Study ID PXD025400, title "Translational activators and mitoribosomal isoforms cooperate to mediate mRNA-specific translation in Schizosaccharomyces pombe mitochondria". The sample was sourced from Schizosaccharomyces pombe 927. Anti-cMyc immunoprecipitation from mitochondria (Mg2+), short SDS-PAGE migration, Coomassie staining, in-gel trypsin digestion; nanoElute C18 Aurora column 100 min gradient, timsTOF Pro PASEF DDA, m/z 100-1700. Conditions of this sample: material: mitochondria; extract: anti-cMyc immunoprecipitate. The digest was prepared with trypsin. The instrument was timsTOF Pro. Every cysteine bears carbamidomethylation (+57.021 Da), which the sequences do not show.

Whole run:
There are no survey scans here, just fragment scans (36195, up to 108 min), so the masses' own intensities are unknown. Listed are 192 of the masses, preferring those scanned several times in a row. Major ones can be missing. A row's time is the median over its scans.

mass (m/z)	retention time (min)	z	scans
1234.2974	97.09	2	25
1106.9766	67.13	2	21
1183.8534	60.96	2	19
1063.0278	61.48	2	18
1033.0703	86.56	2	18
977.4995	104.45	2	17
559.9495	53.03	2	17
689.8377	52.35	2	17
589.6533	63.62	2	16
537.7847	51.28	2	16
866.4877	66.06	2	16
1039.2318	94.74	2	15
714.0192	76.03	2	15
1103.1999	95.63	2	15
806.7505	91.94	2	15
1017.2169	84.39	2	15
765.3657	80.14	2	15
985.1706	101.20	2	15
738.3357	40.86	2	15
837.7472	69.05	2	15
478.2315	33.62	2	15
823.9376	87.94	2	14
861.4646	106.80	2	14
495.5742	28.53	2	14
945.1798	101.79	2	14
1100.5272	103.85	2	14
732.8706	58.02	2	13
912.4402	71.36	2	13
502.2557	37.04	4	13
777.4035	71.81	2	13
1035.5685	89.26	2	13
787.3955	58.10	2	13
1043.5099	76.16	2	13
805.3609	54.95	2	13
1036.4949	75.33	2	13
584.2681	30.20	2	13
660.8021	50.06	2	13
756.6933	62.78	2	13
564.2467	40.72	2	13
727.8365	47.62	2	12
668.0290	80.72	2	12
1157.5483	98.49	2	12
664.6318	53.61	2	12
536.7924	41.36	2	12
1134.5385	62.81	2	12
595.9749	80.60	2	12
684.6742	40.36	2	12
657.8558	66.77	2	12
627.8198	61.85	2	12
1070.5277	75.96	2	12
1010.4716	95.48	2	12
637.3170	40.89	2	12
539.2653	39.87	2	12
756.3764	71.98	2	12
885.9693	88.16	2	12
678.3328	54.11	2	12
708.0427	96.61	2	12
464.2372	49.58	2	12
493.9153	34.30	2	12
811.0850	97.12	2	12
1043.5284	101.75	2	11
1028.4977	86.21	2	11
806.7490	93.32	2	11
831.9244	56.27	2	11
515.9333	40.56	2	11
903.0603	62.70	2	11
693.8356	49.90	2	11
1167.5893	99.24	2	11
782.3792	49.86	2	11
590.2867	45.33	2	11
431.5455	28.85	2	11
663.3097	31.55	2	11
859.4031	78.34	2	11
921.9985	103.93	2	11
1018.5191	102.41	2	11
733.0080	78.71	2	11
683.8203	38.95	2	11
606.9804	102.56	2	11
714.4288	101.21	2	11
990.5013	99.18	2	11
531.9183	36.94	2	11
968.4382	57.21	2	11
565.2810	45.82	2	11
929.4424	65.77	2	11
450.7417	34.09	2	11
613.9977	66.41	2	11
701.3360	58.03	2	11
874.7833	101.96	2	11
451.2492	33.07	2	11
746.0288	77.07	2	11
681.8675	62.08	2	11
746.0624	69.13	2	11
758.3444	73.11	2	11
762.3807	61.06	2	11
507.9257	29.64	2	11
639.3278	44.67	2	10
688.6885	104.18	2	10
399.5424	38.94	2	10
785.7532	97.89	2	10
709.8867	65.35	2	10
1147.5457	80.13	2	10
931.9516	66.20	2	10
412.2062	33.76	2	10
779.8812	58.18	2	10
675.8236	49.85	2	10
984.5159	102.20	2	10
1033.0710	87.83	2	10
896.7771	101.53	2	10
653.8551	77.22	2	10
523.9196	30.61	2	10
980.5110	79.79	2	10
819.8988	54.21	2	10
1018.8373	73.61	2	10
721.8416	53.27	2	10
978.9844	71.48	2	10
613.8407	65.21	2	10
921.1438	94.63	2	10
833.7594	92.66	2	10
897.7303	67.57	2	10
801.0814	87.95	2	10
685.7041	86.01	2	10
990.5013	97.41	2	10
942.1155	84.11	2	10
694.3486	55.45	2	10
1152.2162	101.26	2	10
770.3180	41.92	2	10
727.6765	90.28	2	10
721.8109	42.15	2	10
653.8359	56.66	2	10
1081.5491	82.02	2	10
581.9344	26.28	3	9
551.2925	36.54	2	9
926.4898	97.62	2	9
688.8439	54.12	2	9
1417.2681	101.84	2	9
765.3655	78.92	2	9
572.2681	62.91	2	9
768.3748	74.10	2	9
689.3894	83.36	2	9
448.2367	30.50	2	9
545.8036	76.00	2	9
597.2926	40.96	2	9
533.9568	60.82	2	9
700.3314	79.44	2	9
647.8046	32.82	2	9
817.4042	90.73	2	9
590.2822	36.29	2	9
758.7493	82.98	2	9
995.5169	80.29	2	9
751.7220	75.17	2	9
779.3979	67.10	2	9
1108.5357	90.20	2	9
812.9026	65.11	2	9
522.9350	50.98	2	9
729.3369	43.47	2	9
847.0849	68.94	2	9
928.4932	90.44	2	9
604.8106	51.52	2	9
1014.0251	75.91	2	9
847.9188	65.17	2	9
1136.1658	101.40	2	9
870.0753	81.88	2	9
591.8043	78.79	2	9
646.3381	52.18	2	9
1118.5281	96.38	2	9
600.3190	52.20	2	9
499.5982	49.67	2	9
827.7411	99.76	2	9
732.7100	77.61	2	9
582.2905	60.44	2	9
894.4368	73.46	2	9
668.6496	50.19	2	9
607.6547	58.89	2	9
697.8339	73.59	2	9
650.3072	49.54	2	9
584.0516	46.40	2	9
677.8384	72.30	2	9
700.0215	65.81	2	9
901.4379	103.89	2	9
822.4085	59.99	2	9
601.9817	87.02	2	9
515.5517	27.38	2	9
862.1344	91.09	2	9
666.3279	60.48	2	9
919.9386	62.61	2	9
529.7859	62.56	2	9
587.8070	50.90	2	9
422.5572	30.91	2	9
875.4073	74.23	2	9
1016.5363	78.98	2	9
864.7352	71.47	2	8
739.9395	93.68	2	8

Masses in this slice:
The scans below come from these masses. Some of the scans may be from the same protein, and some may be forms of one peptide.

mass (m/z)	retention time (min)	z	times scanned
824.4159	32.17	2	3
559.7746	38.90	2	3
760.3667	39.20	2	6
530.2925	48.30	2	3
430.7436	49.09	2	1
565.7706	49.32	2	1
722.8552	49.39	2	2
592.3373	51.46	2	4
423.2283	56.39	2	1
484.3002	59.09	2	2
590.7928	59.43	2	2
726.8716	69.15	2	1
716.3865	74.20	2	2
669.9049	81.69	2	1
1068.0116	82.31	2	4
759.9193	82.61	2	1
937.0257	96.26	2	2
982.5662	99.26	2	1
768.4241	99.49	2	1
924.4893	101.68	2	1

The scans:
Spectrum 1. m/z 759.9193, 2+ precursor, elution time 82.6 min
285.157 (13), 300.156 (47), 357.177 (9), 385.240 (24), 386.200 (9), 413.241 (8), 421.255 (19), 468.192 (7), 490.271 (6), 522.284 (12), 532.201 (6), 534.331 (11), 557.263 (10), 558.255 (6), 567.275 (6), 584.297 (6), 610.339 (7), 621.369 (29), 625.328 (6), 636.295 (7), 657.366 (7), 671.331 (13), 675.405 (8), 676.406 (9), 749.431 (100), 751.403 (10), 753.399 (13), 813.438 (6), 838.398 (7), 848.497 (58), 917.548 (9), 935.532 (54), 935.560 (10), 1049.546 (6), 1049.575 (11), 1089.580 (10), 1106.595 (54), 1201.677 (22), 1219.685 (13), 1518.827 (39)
Peaks accounted for: y3 = 421.255, y4 = 534.331, y5 = 621.369, y6 = 749.431, y7 = 848.497, y8 = 935.532, y9 = 1049.575, y10 = 1106.595, y11 = 1219.685, y11++ = 610.339, b3 = 300.156, b4 = 413.241, b6 = 584.297, b7 = 671.331, y10-NH3 = 1089.580, y11-H2O = 1201.677, b6-NH3 = 567.275, precursor-NH3++ = 751.403, precursor = 1518.827, internal LGN = 285.157, internal GELG = 357.177
Suggested sequence: IGELGNSVQSLFVR
Probability: 99%

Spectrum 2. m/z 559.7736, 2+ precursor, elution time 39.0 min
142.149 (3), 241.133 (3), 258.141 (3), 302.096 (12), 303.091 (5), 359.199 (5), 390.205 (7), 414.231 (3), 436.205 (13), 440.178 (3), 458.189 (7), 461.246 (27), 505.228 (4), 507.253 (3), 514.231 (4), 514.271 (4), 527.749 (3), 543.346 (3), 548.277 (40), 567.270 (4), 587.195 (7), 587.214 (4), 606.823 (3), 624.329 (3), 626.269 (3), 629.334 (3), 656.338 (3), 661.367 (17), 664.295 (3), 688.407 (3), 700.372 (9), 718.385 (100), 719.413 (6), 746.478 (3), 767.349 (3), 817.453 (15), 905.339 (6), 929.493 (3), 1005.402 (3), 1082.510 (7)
Peaks accounted for: y3 = 390.205, y4 = 461.246, y5 = 548.277, y6 = 661.367, y7 = 718.385, y8 = 817.453, b3 = 302.096, b5 = 458.189, y7-H2O = 700.372, b5-H2O = 440.178
Suggested sequence: DGEVGISATNR
Probability: 99%

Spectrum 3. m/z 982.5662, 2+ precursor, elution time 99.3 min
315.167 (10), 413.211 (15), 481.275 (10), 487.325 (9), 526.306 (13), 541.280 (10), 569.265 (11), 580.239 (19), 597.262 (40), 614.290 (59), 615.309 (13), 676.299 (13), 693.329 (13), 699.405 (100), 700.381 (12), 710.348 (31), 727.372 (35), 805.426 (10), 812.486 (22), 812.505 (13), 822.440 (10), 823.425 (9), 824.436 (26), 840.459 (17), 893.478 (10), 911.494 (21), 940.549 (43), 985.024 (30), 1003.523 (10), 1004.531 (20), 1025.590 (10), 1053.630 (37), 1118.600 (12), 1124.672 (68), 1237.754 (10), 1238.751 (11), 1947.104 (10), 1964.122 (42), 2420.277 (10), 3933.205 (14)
Peaks accounted for: y4 = 487.325, y6 = 699.405, y7 = 812.486, y8 = 940.549, y9 = 1053.630, y10 = 1124.672, y11 = 1237.754, b3 = 315.167, b6 = 614.290, b7 = 727.372, b8 = 840.459, b9 = 911.494, b6-NH3 = 597.262, b7-NH3 = 710.348, b8-NH3 = 823.425, b9-H2O = 893.478, precursor = 1964.122, y11 M+1 = 1238.751
Suggested sequence: NSINNALLAIQLPDLVQK
Probability: 99%

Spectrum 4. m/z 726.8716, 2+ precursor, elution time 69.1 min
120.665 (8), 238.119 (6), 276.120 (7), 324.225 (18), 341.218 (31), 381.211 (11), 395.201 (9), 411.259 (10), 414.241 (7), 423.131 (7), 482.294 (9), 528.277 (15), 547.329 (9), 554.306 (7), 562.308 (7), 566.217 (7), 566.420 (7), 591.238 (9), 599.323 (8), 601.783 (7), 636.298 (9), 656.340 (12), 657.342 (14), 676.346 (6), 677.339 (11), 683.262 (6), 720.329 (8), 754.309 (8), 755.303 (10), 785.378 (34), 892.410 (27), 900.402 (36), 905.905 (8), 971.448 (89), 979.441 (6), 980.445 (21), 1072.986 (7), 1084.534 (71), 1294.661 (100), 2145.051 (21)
Peaks accounted for: y3 = 381.211, y4 = 528.277, y5 = 599.323, y6 = 656.340, y7 = 785.378, y8 = 900.402, y9 = 971.448, y10 = 1084.534, y12 = 1294.661, b5 = 482.294, b3-H2O = 238.119, internal PIL = 324.225, internal SPIL = 411.259
Suggested sequence: ASPILADEGAFYAK
Probability: 99%

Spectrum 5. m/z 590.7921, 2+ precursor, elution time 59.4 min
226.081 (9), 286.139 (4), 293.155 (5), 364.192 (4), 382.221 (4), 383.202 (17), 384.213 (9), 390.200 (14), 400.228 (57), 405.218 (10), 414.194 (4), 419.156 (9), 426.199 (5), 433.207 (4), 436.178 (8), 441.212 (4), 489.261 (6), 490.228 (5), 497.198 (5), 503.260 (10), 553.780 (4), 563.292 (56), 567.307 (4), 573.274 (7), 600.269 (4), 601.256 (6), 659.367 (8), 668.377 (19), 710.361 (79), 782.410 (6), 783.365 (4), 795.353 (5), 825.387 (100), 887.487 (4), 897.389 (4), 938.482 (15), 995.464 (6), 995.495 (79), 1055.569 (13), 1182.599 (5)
Peaks accounted for: y4 = 400.228, y5 = 563.292, y6 = 710.361, y7 = 825.387, y9 = 995.495, y4-H2O = 382.221, y4-NH3 = 383.202, b3-NH3 = 226.081, b6-NH3 = 601.256, internal GID = 286.139, internal GIDF = 433.207
Suggested sequence: GQGIDFYPAGR
Probability: 99%

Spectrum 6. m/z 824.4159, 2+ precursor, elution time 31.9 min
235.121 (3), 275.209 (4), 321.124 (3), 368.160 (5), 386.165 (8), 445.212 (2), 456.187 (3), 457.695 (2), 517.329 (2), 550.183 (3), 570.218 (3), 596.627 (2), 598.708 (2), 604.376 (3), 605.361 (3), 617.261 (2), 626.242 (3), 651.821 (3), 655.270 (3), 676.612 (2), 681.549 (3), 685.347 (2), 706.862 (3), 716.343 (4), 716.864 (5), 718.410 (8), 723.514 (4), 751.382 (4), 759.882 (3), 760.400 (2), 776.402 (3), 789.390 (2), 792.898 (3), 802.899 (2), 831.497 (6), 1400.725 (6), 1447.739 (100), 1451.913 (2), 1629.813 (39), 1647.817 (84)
Peaks accounted for: y2 = 275.209, y4 = 517.329, y5 = 604.376, y6 = 718.410, y7 = 831.497, y14 = 1447.739, y15++ = 759.882, y15-NH3++ = 751.382, b7-H2O = 655.270, precursor = 1647.817, internal PSNS = 386.165
Suggested sequence: EAPSNSSGSINSEIKK
Probability: 90%

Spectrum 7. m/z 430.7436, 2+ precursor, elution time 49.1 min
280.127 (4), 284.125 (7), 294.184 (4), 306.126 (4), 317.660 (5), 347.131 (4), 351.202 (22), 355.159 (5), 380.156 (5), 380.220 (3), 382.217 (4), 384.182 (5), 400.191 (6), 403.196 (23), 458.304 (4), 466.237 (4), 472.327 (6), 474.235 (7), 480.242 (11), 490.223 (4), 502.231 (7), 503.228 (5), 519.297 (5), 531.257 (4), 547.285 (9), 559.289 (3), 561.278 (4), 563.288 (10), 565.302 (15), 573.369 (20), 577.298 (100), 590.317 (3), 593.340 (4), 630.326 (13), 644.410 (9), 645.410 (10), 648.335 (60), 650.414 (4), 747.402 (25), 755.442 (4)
Peaks accounted for: y2 = 294.184, y3 = 351.202, y4 = 480.242, y5 = 577.298, y6 = 648.335, y7 = 747.402, y5-H2O = 559.289, y6-H2O = 630.326, internal PEG = 284.125, internal APEG = 355.159
Suggested sequence: IVAPEGFK
Probability: 90%

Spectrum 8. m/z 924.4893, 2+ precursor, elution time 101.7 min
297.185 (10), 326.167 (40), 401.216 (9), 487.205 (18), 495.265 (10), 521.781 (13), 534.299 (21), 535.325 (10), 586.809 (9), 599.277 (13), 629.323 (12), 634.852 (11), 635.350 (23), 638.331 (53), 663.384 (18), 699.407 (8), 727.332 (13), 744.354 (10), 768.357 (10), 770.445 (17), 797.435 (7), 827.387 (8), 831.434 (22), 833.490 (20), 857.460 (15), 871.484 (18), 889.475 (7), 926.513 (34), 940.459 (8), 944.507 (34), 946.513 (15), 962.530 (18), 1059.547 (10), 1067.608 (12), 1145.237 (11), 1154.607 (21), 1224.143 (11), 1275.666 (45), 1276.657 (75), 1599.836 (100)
Peaks accounted for: nothing assigned
Suggested sequence: no reliable match

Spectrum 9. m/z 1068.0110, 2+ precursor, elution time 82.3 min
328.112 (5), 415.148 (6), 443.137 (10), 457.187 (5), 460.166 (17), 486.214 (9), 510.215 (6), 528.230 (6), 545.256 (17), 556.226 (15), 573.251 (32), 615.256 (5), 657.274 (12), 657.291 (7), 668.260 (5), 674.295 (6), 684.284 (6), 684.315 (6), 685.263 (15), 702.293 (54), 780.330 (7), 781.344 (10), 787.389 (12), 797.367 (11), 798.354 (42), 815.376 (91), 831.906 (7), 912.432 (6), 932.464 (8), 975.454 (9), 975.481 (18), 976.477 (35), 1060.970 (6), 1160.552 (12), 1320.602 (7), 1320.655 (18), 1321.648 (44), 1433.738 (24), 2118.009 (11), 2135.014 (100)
Peaks accounted for: y9 = 975.481, y12 = 1320.655, y13 = 1433.738, b4 = 460.166, b5 = 573.251, b6 = 702.293, b7 = 815.376, b8 = 912.432, b10 = 1160.552, b3-H2O = 328.112, b4-NH3 = 443.137, b5-NH3 = 556.226, b6-H2O = 684.284, b6-NH3 = 685.263, b7-H2O = 797.367, b7-NH3 = 798.354, a5 = 545.256, a6 = 674.295, a7 = 787.389, precursor = 2135.014
Suggested sequence: SEENLELPTFPASEESLSR
Probability: 90%

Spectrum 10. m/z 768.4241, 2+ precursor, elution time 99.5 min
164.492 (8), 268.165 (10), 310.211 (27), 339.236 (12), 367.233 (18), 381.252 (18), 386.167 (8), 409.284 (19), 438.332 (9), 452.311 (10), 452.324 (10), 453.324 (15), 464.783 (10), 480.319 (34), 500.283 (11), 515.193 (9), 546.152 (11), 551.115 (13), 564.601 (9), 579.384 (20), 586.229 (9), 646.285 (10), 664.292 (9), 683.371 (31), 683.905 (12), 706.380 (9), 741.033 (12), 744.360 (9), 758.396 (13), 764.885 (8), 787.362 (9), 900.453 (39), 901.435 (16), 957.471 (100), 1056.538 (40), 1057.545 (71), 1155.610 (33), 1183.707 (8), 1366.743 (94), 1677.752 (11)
Peaks accounted for: y8 = 900.453, y9 = 957.471, y10 = 1056.538, y11 = 1155.610, y13++ = 683.371, b3 = 268.165, b4 = 381.252, b5 = 480.319, b6 = 579.384, a5 = 452.324, internal PLV = 310.211, internal PLVV = 409.284
Suggested sequence: GIPLVVGGSFSDIFK
Probability: 90%

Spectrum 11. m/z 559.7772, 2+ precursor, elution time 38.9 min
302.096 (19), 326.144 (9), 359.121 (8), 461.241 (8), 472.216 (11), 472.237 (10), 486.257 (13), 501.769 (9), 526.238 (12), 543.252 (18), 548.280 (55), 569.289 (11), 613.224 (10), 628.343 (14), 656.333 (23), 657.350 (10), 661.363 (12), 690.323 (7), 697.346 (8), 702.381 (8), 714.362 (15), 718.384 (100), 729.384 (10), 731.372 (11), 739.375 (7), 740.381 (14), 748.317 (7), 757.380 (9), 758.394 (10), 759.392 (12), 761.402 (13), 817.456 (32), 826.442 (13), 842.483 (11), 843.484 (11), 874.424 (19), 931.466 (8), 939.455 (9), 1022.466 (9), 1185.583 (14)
Same precursor as scan 2 and at about the same time. Shared peaks include scan 2's b3, y4, y5, y6, y7 and y8.
Peaks accounted for: y4 = 461.241, y5 = 548.280, y6 = 661.363, y7 = 718.384, y8 = 817.456, b3 = 302.096
Suggested sequence: DGEVGISATNR
Probability: 99%

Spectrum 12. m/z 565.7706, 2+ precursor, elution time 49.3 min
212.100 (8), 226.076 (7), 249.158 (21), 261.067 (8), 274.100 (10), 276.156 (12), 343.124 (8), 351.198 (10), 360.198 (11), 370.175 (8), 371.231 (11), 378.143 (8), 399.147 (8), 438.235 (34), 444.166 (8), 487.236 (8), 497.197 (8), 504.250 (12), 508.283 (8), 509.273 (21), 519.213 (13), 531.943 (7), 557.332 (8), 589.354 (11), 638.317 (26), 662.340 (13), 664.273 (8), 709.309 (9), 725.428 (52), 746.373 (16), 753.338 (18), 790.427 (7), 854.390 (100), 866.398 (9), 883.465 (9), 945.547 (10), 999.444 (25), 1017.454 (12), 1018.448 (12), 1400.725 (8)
Peaks accounted for: y4 = 438.235, y5 = 509.273, y6 = 638.317, y7 = 753.338, y8 = 854.390, y9 = 1017.454, y9-H2O = 999.444, a2 = 249.158, y9 M+1 = 1018.448
Suggested sequence: LYTDEASGFK
Probability: 99%

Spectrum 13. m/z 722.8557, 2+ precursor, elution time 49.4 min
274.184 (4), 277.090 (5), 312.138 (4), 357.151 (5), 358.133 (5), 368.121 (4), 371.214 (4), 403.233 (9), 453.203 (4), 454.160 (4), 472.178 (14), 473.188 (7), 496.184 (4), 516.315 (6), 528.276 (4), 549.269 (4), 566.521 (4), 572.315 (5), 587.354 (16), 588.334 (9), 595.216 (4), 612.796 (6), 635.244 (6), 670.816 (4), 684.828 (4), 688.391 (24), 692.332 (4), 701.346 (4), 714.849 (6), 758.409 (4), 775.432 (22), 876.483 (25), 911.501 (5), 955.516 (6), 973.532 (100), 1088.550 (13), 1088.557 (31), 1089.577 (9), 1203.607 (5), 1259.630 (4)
Peaks accounted for: y2 = 274.184, y3 = 403.233, y4 = 516.315, y5 = 587.354, y6 = 688.391, y7 = 775.432, y8 = 876.483, y9 = 973.532, y10 = 1088.557, y12 = 1259.630, b4 = 357.151, b5 = 472.178, y7-NH3 = 758.409, y9-H2O = 955.516, b5-H2O = 454.160, internal AGND = 358.133
Suggested sequence: NAGNDPTSTALEVR
Probability: 99%

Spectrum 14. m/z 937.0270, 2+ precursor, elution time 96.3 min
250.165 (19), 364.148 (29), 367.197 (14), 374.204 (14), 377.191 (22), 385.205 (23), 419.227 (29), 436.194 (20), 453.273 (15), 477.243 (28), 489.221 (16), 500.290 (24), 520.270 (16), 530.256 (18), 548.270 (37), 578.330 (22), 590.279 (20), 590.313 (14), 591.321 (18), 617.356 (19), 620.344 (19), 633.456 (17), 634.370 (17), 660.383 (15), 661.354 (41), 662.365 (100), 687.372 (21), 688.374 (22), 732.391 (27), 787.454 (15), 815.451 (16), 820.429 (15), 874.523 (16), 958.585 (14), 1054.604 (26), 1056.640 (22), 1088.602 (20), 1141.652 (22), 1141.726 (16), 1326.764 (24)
Peaks accounted for: y7 = 617.356, y9 = 787.454, y12 = 1054.604, y13 = 1141.652, b4 = 385.205, b5 = 548.270, b6 = 661.354, b7 = 732.391, b4-H2O = 367.197, b5-H2O = 530.256, internal ALAY = 419.227
Suggested sequence: EALAYLASPAVVAASAIAGK
Probability: 90%

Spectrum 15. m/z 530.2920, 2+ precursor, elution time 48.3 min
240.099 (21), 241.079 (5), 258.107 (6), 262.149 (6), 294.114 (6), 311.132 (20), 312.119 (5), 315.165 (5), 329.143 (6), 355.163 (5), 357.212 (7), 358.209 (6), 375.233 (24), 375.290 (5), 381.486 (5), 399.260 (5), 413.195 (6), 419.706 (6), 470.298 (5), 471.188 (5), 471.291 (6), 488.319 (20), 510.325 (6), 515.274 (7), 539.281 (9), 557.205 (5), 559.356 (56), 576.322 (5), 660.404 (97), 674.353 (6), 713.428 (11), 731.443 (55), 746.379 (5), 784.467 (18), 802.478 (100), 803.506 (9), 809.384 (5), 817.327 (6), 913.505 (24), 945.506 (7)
Peaks accounted for: y2 = 262.149, y3 = 375.233, y4 = 488.319, y5 = 559.356, y6 = 660.404, y7 = 731.443, y8 = 802.478, b2 = 258.107, b3 = 329.143, y3-NH3 = 358.209, y4-NH3 = 471.291, y7-H2O = 713.428, y7-H2O++ = 357.212, y8-H2O = 784.467, y9-NH3 = 913.505, b2-H2O = 240.099, b2-NH3 = 241.079, b3-H2O = 311.132, b3-NH3 = 312.119, internal AATA = 315.165, internal TAIL = 399.260
Suggested sequence: EQAATAILSR
Probability: 99%

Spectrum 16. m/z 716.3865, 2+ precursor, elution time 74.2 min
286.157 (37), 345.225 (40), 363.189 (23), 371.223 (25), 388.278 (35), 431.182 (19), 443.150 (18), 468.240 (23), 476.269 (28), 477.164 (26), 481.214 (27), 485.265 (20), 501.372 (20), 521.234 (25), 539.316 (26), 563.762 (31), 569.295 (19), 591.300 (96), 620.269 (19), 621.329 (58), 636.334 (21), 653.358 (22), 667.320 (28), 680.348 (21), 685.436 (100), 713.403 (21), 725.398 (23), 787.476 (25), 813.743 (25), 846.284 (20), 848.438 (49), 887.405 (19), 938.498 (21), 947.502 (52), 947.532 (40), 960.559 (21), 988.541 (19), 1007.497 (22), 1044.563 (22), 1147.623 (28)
Peaks accounted for: y3 = 363.189, y4 = 476.269, y5 = 591.300, y8 = 848.438, y9 = 947.502, y11 = 1147.623, b5 = 485.265, b5-NH3 = 468.240, b7-H2O = 653.358, b10-H2O = 938.498
Suggested sequence: NAVSLVSAVDITDK
Probability: 90%

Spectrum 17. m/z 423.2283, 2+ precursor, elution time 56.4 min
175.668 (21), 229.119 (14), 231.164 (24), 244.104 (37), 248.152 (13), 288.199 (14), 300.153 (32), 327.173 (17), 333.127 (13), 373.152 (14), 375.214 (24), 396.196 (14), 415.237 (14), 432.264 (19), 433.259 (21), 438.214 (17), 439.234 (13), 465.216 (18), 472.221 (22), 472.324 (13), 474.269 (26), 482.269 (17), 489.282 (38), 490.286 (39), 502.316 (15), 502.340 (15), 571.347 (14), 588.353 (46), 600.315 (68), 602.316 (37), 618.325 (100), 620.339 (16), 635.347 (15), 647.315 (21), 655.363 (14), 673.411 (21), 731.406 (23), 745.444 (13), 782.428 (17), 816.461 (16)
Peaks accounted for: y3 = 432.264, y4 = 489.282, y5 = 618.325, y6 = 731.406, y3-NH3 = 415.237, y5-H2O = 600.315, internal EGW = 373.152, internal EGWV = 472.221
Suggested sequence: GGLEGWVK
Probability: 85%

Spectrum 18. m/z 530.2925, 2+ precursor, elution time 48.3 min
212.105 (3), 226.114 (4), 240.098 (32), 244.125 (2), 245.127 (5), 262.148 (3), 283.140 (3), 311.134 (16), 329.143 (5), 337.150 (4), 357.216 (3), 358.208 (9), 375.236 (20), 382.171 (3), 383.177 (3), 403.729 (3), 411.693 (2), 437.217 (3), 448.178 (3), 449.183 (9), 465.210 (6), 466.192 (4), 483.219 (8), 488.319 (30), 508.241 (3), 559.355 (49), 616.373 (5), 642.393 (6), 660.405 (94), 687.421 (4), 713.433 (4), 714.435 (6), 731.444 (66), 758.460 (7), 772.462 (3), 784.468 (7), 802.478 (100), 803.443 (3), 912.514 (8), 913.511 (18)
The same precursor as scan 15 and at about the same time. Shared peaks include that scan's b3, y2, y3, y4, y5, y6, y7 and y8.
Peaks accounted for: y2 = 262.148, y3 = 375.236, y4 = 488.319, y5 = 559.355, y6 = 660.405, y7 = 731.444, y8 = 802.478, b3 = 329.143, y2-NH3 = 245.127, y3-NH3 = 358.208, y6-H2O = 642.393, y7-H2O = 713.433, y7-H2O++ = 357.216, y8-H2O = 784.468, y9-NH3 = 913.511, b2-H2O = 240.098, b3-H2O = 311.134, b4-H2O = 382.171, b5-H2O = 483.219
Suggested sequence: EQAATAILSR
Probability: 99%

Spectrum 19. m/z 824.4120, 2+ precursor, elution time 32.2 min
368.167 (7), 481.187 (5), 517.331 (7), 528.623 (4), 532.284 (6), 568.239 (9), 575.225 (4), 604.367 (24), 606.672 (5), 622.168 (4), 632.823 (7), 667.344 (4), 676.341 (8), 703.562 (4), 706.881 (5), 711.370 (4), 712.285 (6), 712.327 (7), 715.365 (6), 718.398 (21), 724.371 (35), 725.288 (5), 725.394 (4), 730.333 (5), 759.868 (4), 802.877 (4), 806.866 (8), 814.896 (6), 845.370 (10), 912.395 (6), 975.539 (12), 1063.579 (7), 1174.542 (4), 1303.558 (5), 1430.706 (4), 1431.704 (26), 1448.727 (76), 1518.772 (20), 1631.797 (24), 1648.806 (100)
Same precursor as scan 6 and at about the same time. Recurring here: scan 6's y4, y5 and y6.
Peaks accounted for: y4 = 517.331, y5 = 604.367, y6 = 718.398, y9 = 975.539, y14++ = 724.371, y15 = 1518.772, y14-NH3 = 1430.706, y14-H2O++ = 715.365, b6-H2O = 568.239, b8-H2O = 712.285, b10-H2O = 912.395
Suggested sequence: EAPSNSSGSINSEIKK
Probability: 90%

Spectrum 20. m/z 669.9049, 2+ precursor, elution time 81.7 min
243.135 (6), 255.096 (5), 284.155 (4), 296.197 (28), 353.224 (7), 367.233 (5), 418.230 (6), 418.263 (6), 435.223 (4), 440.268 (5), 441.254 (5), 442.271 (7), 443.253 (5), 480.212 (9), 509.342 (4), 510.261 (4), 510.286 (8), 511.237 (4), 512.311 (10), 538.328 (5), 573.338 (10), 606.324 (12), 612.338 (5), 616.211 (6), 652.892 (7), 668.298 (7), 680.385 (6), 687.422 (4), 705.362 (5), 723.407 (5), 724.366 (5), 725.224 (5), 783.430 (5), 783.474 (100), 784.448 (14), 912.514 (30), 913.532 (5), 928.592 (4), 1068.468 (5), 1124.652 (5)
Peaks accounted for: y5 = 573.338, y7 = 783.474, y8 = 912.514, y10 = 1124.652, b3-H2O = 296.197, b5-H2O = 538.328, internal LE = 243.135, internal TVLE = 443.253, internal PITSL = 512.311
Suggested sequence: LTVLEPITSLPR
Probability: 90%

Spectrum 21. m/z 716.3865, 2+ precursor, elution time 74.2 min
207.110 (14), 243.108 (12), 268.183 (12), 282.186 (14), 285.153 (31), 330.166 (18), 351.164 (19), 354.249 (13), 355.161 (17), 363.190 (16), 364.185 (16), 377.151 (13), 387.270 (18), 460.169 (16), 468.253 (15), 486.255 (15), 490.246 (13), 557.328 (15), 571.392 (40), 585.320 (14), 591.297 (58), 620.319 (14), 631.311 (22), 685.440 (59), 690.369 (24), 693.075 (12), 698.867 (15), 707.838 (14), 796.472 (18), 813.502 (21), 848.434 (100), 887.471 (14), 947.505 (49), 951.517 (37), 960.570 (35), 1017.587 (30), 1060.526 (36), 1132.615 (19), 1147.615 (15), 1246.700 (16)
The same precursor as scan 16 and at about the same time. Recurring here: that scan's y3, y5, y8, y9 and y11.
Peaks accounted for: y3 = 363.190, y5 = 591.297, y6 = 690.369, y8 = 848.434, y9 = 947.505, y11 = 1147.615, y12 = 1246.700, b3 = 285.153, b4-NH3 = 355.161, b5-NH3 = 468.253, internal DIT = 330.166
Suggested sequence: NAVSLVSAVDITDK
Probability: 99%

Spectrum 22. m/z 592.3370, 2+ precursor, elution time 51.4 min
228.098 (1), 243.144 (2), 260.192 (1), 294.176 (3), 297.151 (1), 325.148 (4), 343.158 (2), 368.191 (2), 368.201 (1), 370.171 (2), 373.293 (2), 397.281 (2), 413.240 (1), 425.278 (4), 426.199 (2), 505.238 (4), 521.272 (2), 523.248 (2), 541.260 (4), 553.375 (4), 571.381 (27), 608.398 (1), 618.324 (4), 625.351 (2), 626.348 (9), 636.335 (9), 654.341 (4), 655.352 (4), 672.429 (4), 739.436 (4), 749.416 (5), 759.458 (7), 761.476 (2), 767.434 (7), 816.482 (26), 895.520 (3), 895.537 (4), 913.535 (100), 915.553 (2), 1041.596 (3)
Peaks accounted for: y2 = 260.192, y5 = 571.381, y6 = 672.429, y7 = 759.458, y8 = 816.482, y9 = 913.535, y11 = 1041.596, b5 = 368.191, y5-H2O = 553.375, y9-H2O = 895.520, internal PGST = 343.158, internal TPTL = 413.240, internal PTLL = 425.278, internal PGSTPT = 541.260
Suggested sequence: AAGAPGSTPTLLK
Probability: 99%

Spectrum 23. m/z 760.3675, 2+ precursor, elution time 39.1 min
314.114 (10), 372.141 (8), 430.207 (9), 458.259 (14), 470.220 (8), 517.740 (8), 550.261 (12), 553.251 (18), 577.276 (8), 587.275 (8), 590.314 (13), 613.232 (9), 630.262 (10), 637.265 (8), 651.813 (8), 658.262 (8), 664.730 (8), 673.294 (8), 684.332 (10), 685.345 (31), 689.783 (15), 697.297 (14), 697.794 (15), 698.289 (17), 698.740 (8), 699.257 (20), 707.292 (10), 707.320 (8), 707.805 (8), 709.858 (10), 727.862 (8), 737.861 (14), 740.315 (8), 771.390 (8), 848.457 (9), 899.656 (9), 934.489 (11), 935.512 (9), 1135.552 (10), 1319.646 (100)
Peaks accounted for: y5 = 590.314, y9 = 934.489, y11 = 1135.552, y13 = 1319.646, y4-H2O = 458.259, y13-NH3++ = 651.813
Suggested sequence: EAPSNSSGSINSEIK
Probability: 90%

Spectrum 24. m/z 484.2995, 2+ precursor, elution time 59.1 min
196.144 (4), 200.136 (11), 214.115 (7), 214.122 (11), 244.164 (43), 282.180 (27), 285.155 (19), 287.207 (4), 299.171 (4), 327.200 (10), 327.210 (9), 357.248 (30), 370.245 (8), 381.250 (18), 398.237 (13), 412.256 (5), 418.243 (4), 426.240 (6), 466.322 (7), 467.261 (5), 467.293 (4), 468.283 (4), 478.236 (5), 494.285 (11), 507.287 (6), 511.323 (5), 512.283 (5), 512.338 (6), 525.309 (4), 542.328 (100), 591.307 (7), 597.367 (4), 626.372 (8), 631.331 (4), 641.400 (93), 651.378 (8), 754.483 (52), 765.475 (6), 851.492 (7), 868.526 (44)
Peaks accounted for: y2 = 244.164, y3 = 357.248, y5 = 542.328, y6 = 641.400, y7 = 754.483, y8 = 868.526, b2 = 214.115, b3 = 327.200, y4-H2O = 467.293, y4-NH3 = 468.283, y5-NH3 = 525.309, y8-NH3 = 851.492, internal VGQ = 285.155, internal GQL = 299.171, internal LVGQ = 398.237
Suggested sequence: VNLVGQLPK
Probability: 99%

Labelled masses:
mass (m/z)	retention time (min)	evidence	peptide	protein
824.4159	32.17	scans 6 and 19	EAPSNSSGSINSEIKK	SPAC25B8.07c
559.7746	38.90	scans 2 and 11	DGEVGISATNR	lys2
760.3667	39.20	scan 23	EAPSNSSGSINSEIK	SPAC25B8.07c
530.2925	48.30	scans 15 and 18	EQAATAILSR	lys2
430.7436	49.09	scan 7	IVAPEGFK	lys2
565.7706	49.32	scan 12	LYTDEASGFK	sbh1
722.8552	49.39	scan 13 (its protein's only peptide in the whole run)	NAGNDPTSTALEVR	SPBC902.04 (rests on one peptide)
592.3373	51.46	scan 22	AAGAPGSTPTLLK	sbh1
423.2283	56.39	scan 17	GGLEGWVK	lys2
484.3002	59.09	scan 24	VNLVGQLPK	lys2
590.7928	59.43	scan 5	GQGIDFYPAGR	lys2
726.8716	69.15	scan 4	ASPILADEGAFYAK	lys2
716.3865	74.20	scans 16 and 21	NAVSLVSAVDITDK	lys2
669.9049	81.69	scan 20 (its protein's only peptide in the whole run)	LTVLEPITSLPR	sir1 (rests on one peptide)
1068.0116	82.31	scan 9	SEENLELPTFPASEESLSR	SPAC25B8.07c
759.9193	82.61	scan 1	IGELGNSVQSLFVR	lys2
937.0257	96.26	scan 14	EALAYLASPAVVAASAIAGK	lys2
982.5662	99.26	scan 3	NSINNALLAIQLPDLVQK	lys2
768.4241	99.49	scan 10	GIPLVVGGSFSDIFK	lys2
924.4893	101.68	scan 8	no label	-

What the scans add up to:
- Scans 1, 2, 3, 4, 5, 7, 10, 11, 14, 15, 16, 17, 18, 21 and 24: 12 peptides of Homoaconitase, mitochondrial (lys2, Q9UT74). These scans cover residues 149-159, 222-230, 321-334, 450-460, 470-511, 607-631, 633-650 and 693-714 of its 721 residues.
- Scans 6, 9, 19 and 23: 3 peptides of HIG1 domain-containing protein C25B8.07c, mitochondrial (SPAC25B8.07c, Q9UTB1). These scans cover residues 9-27 and 98-113 of its 113 residues.
- Scans 12 and 22: 2 peptides of Protein transport protein sec61 subunit beta (sbh1, O43002). These scans cover residues 47-69 of its 102 residues.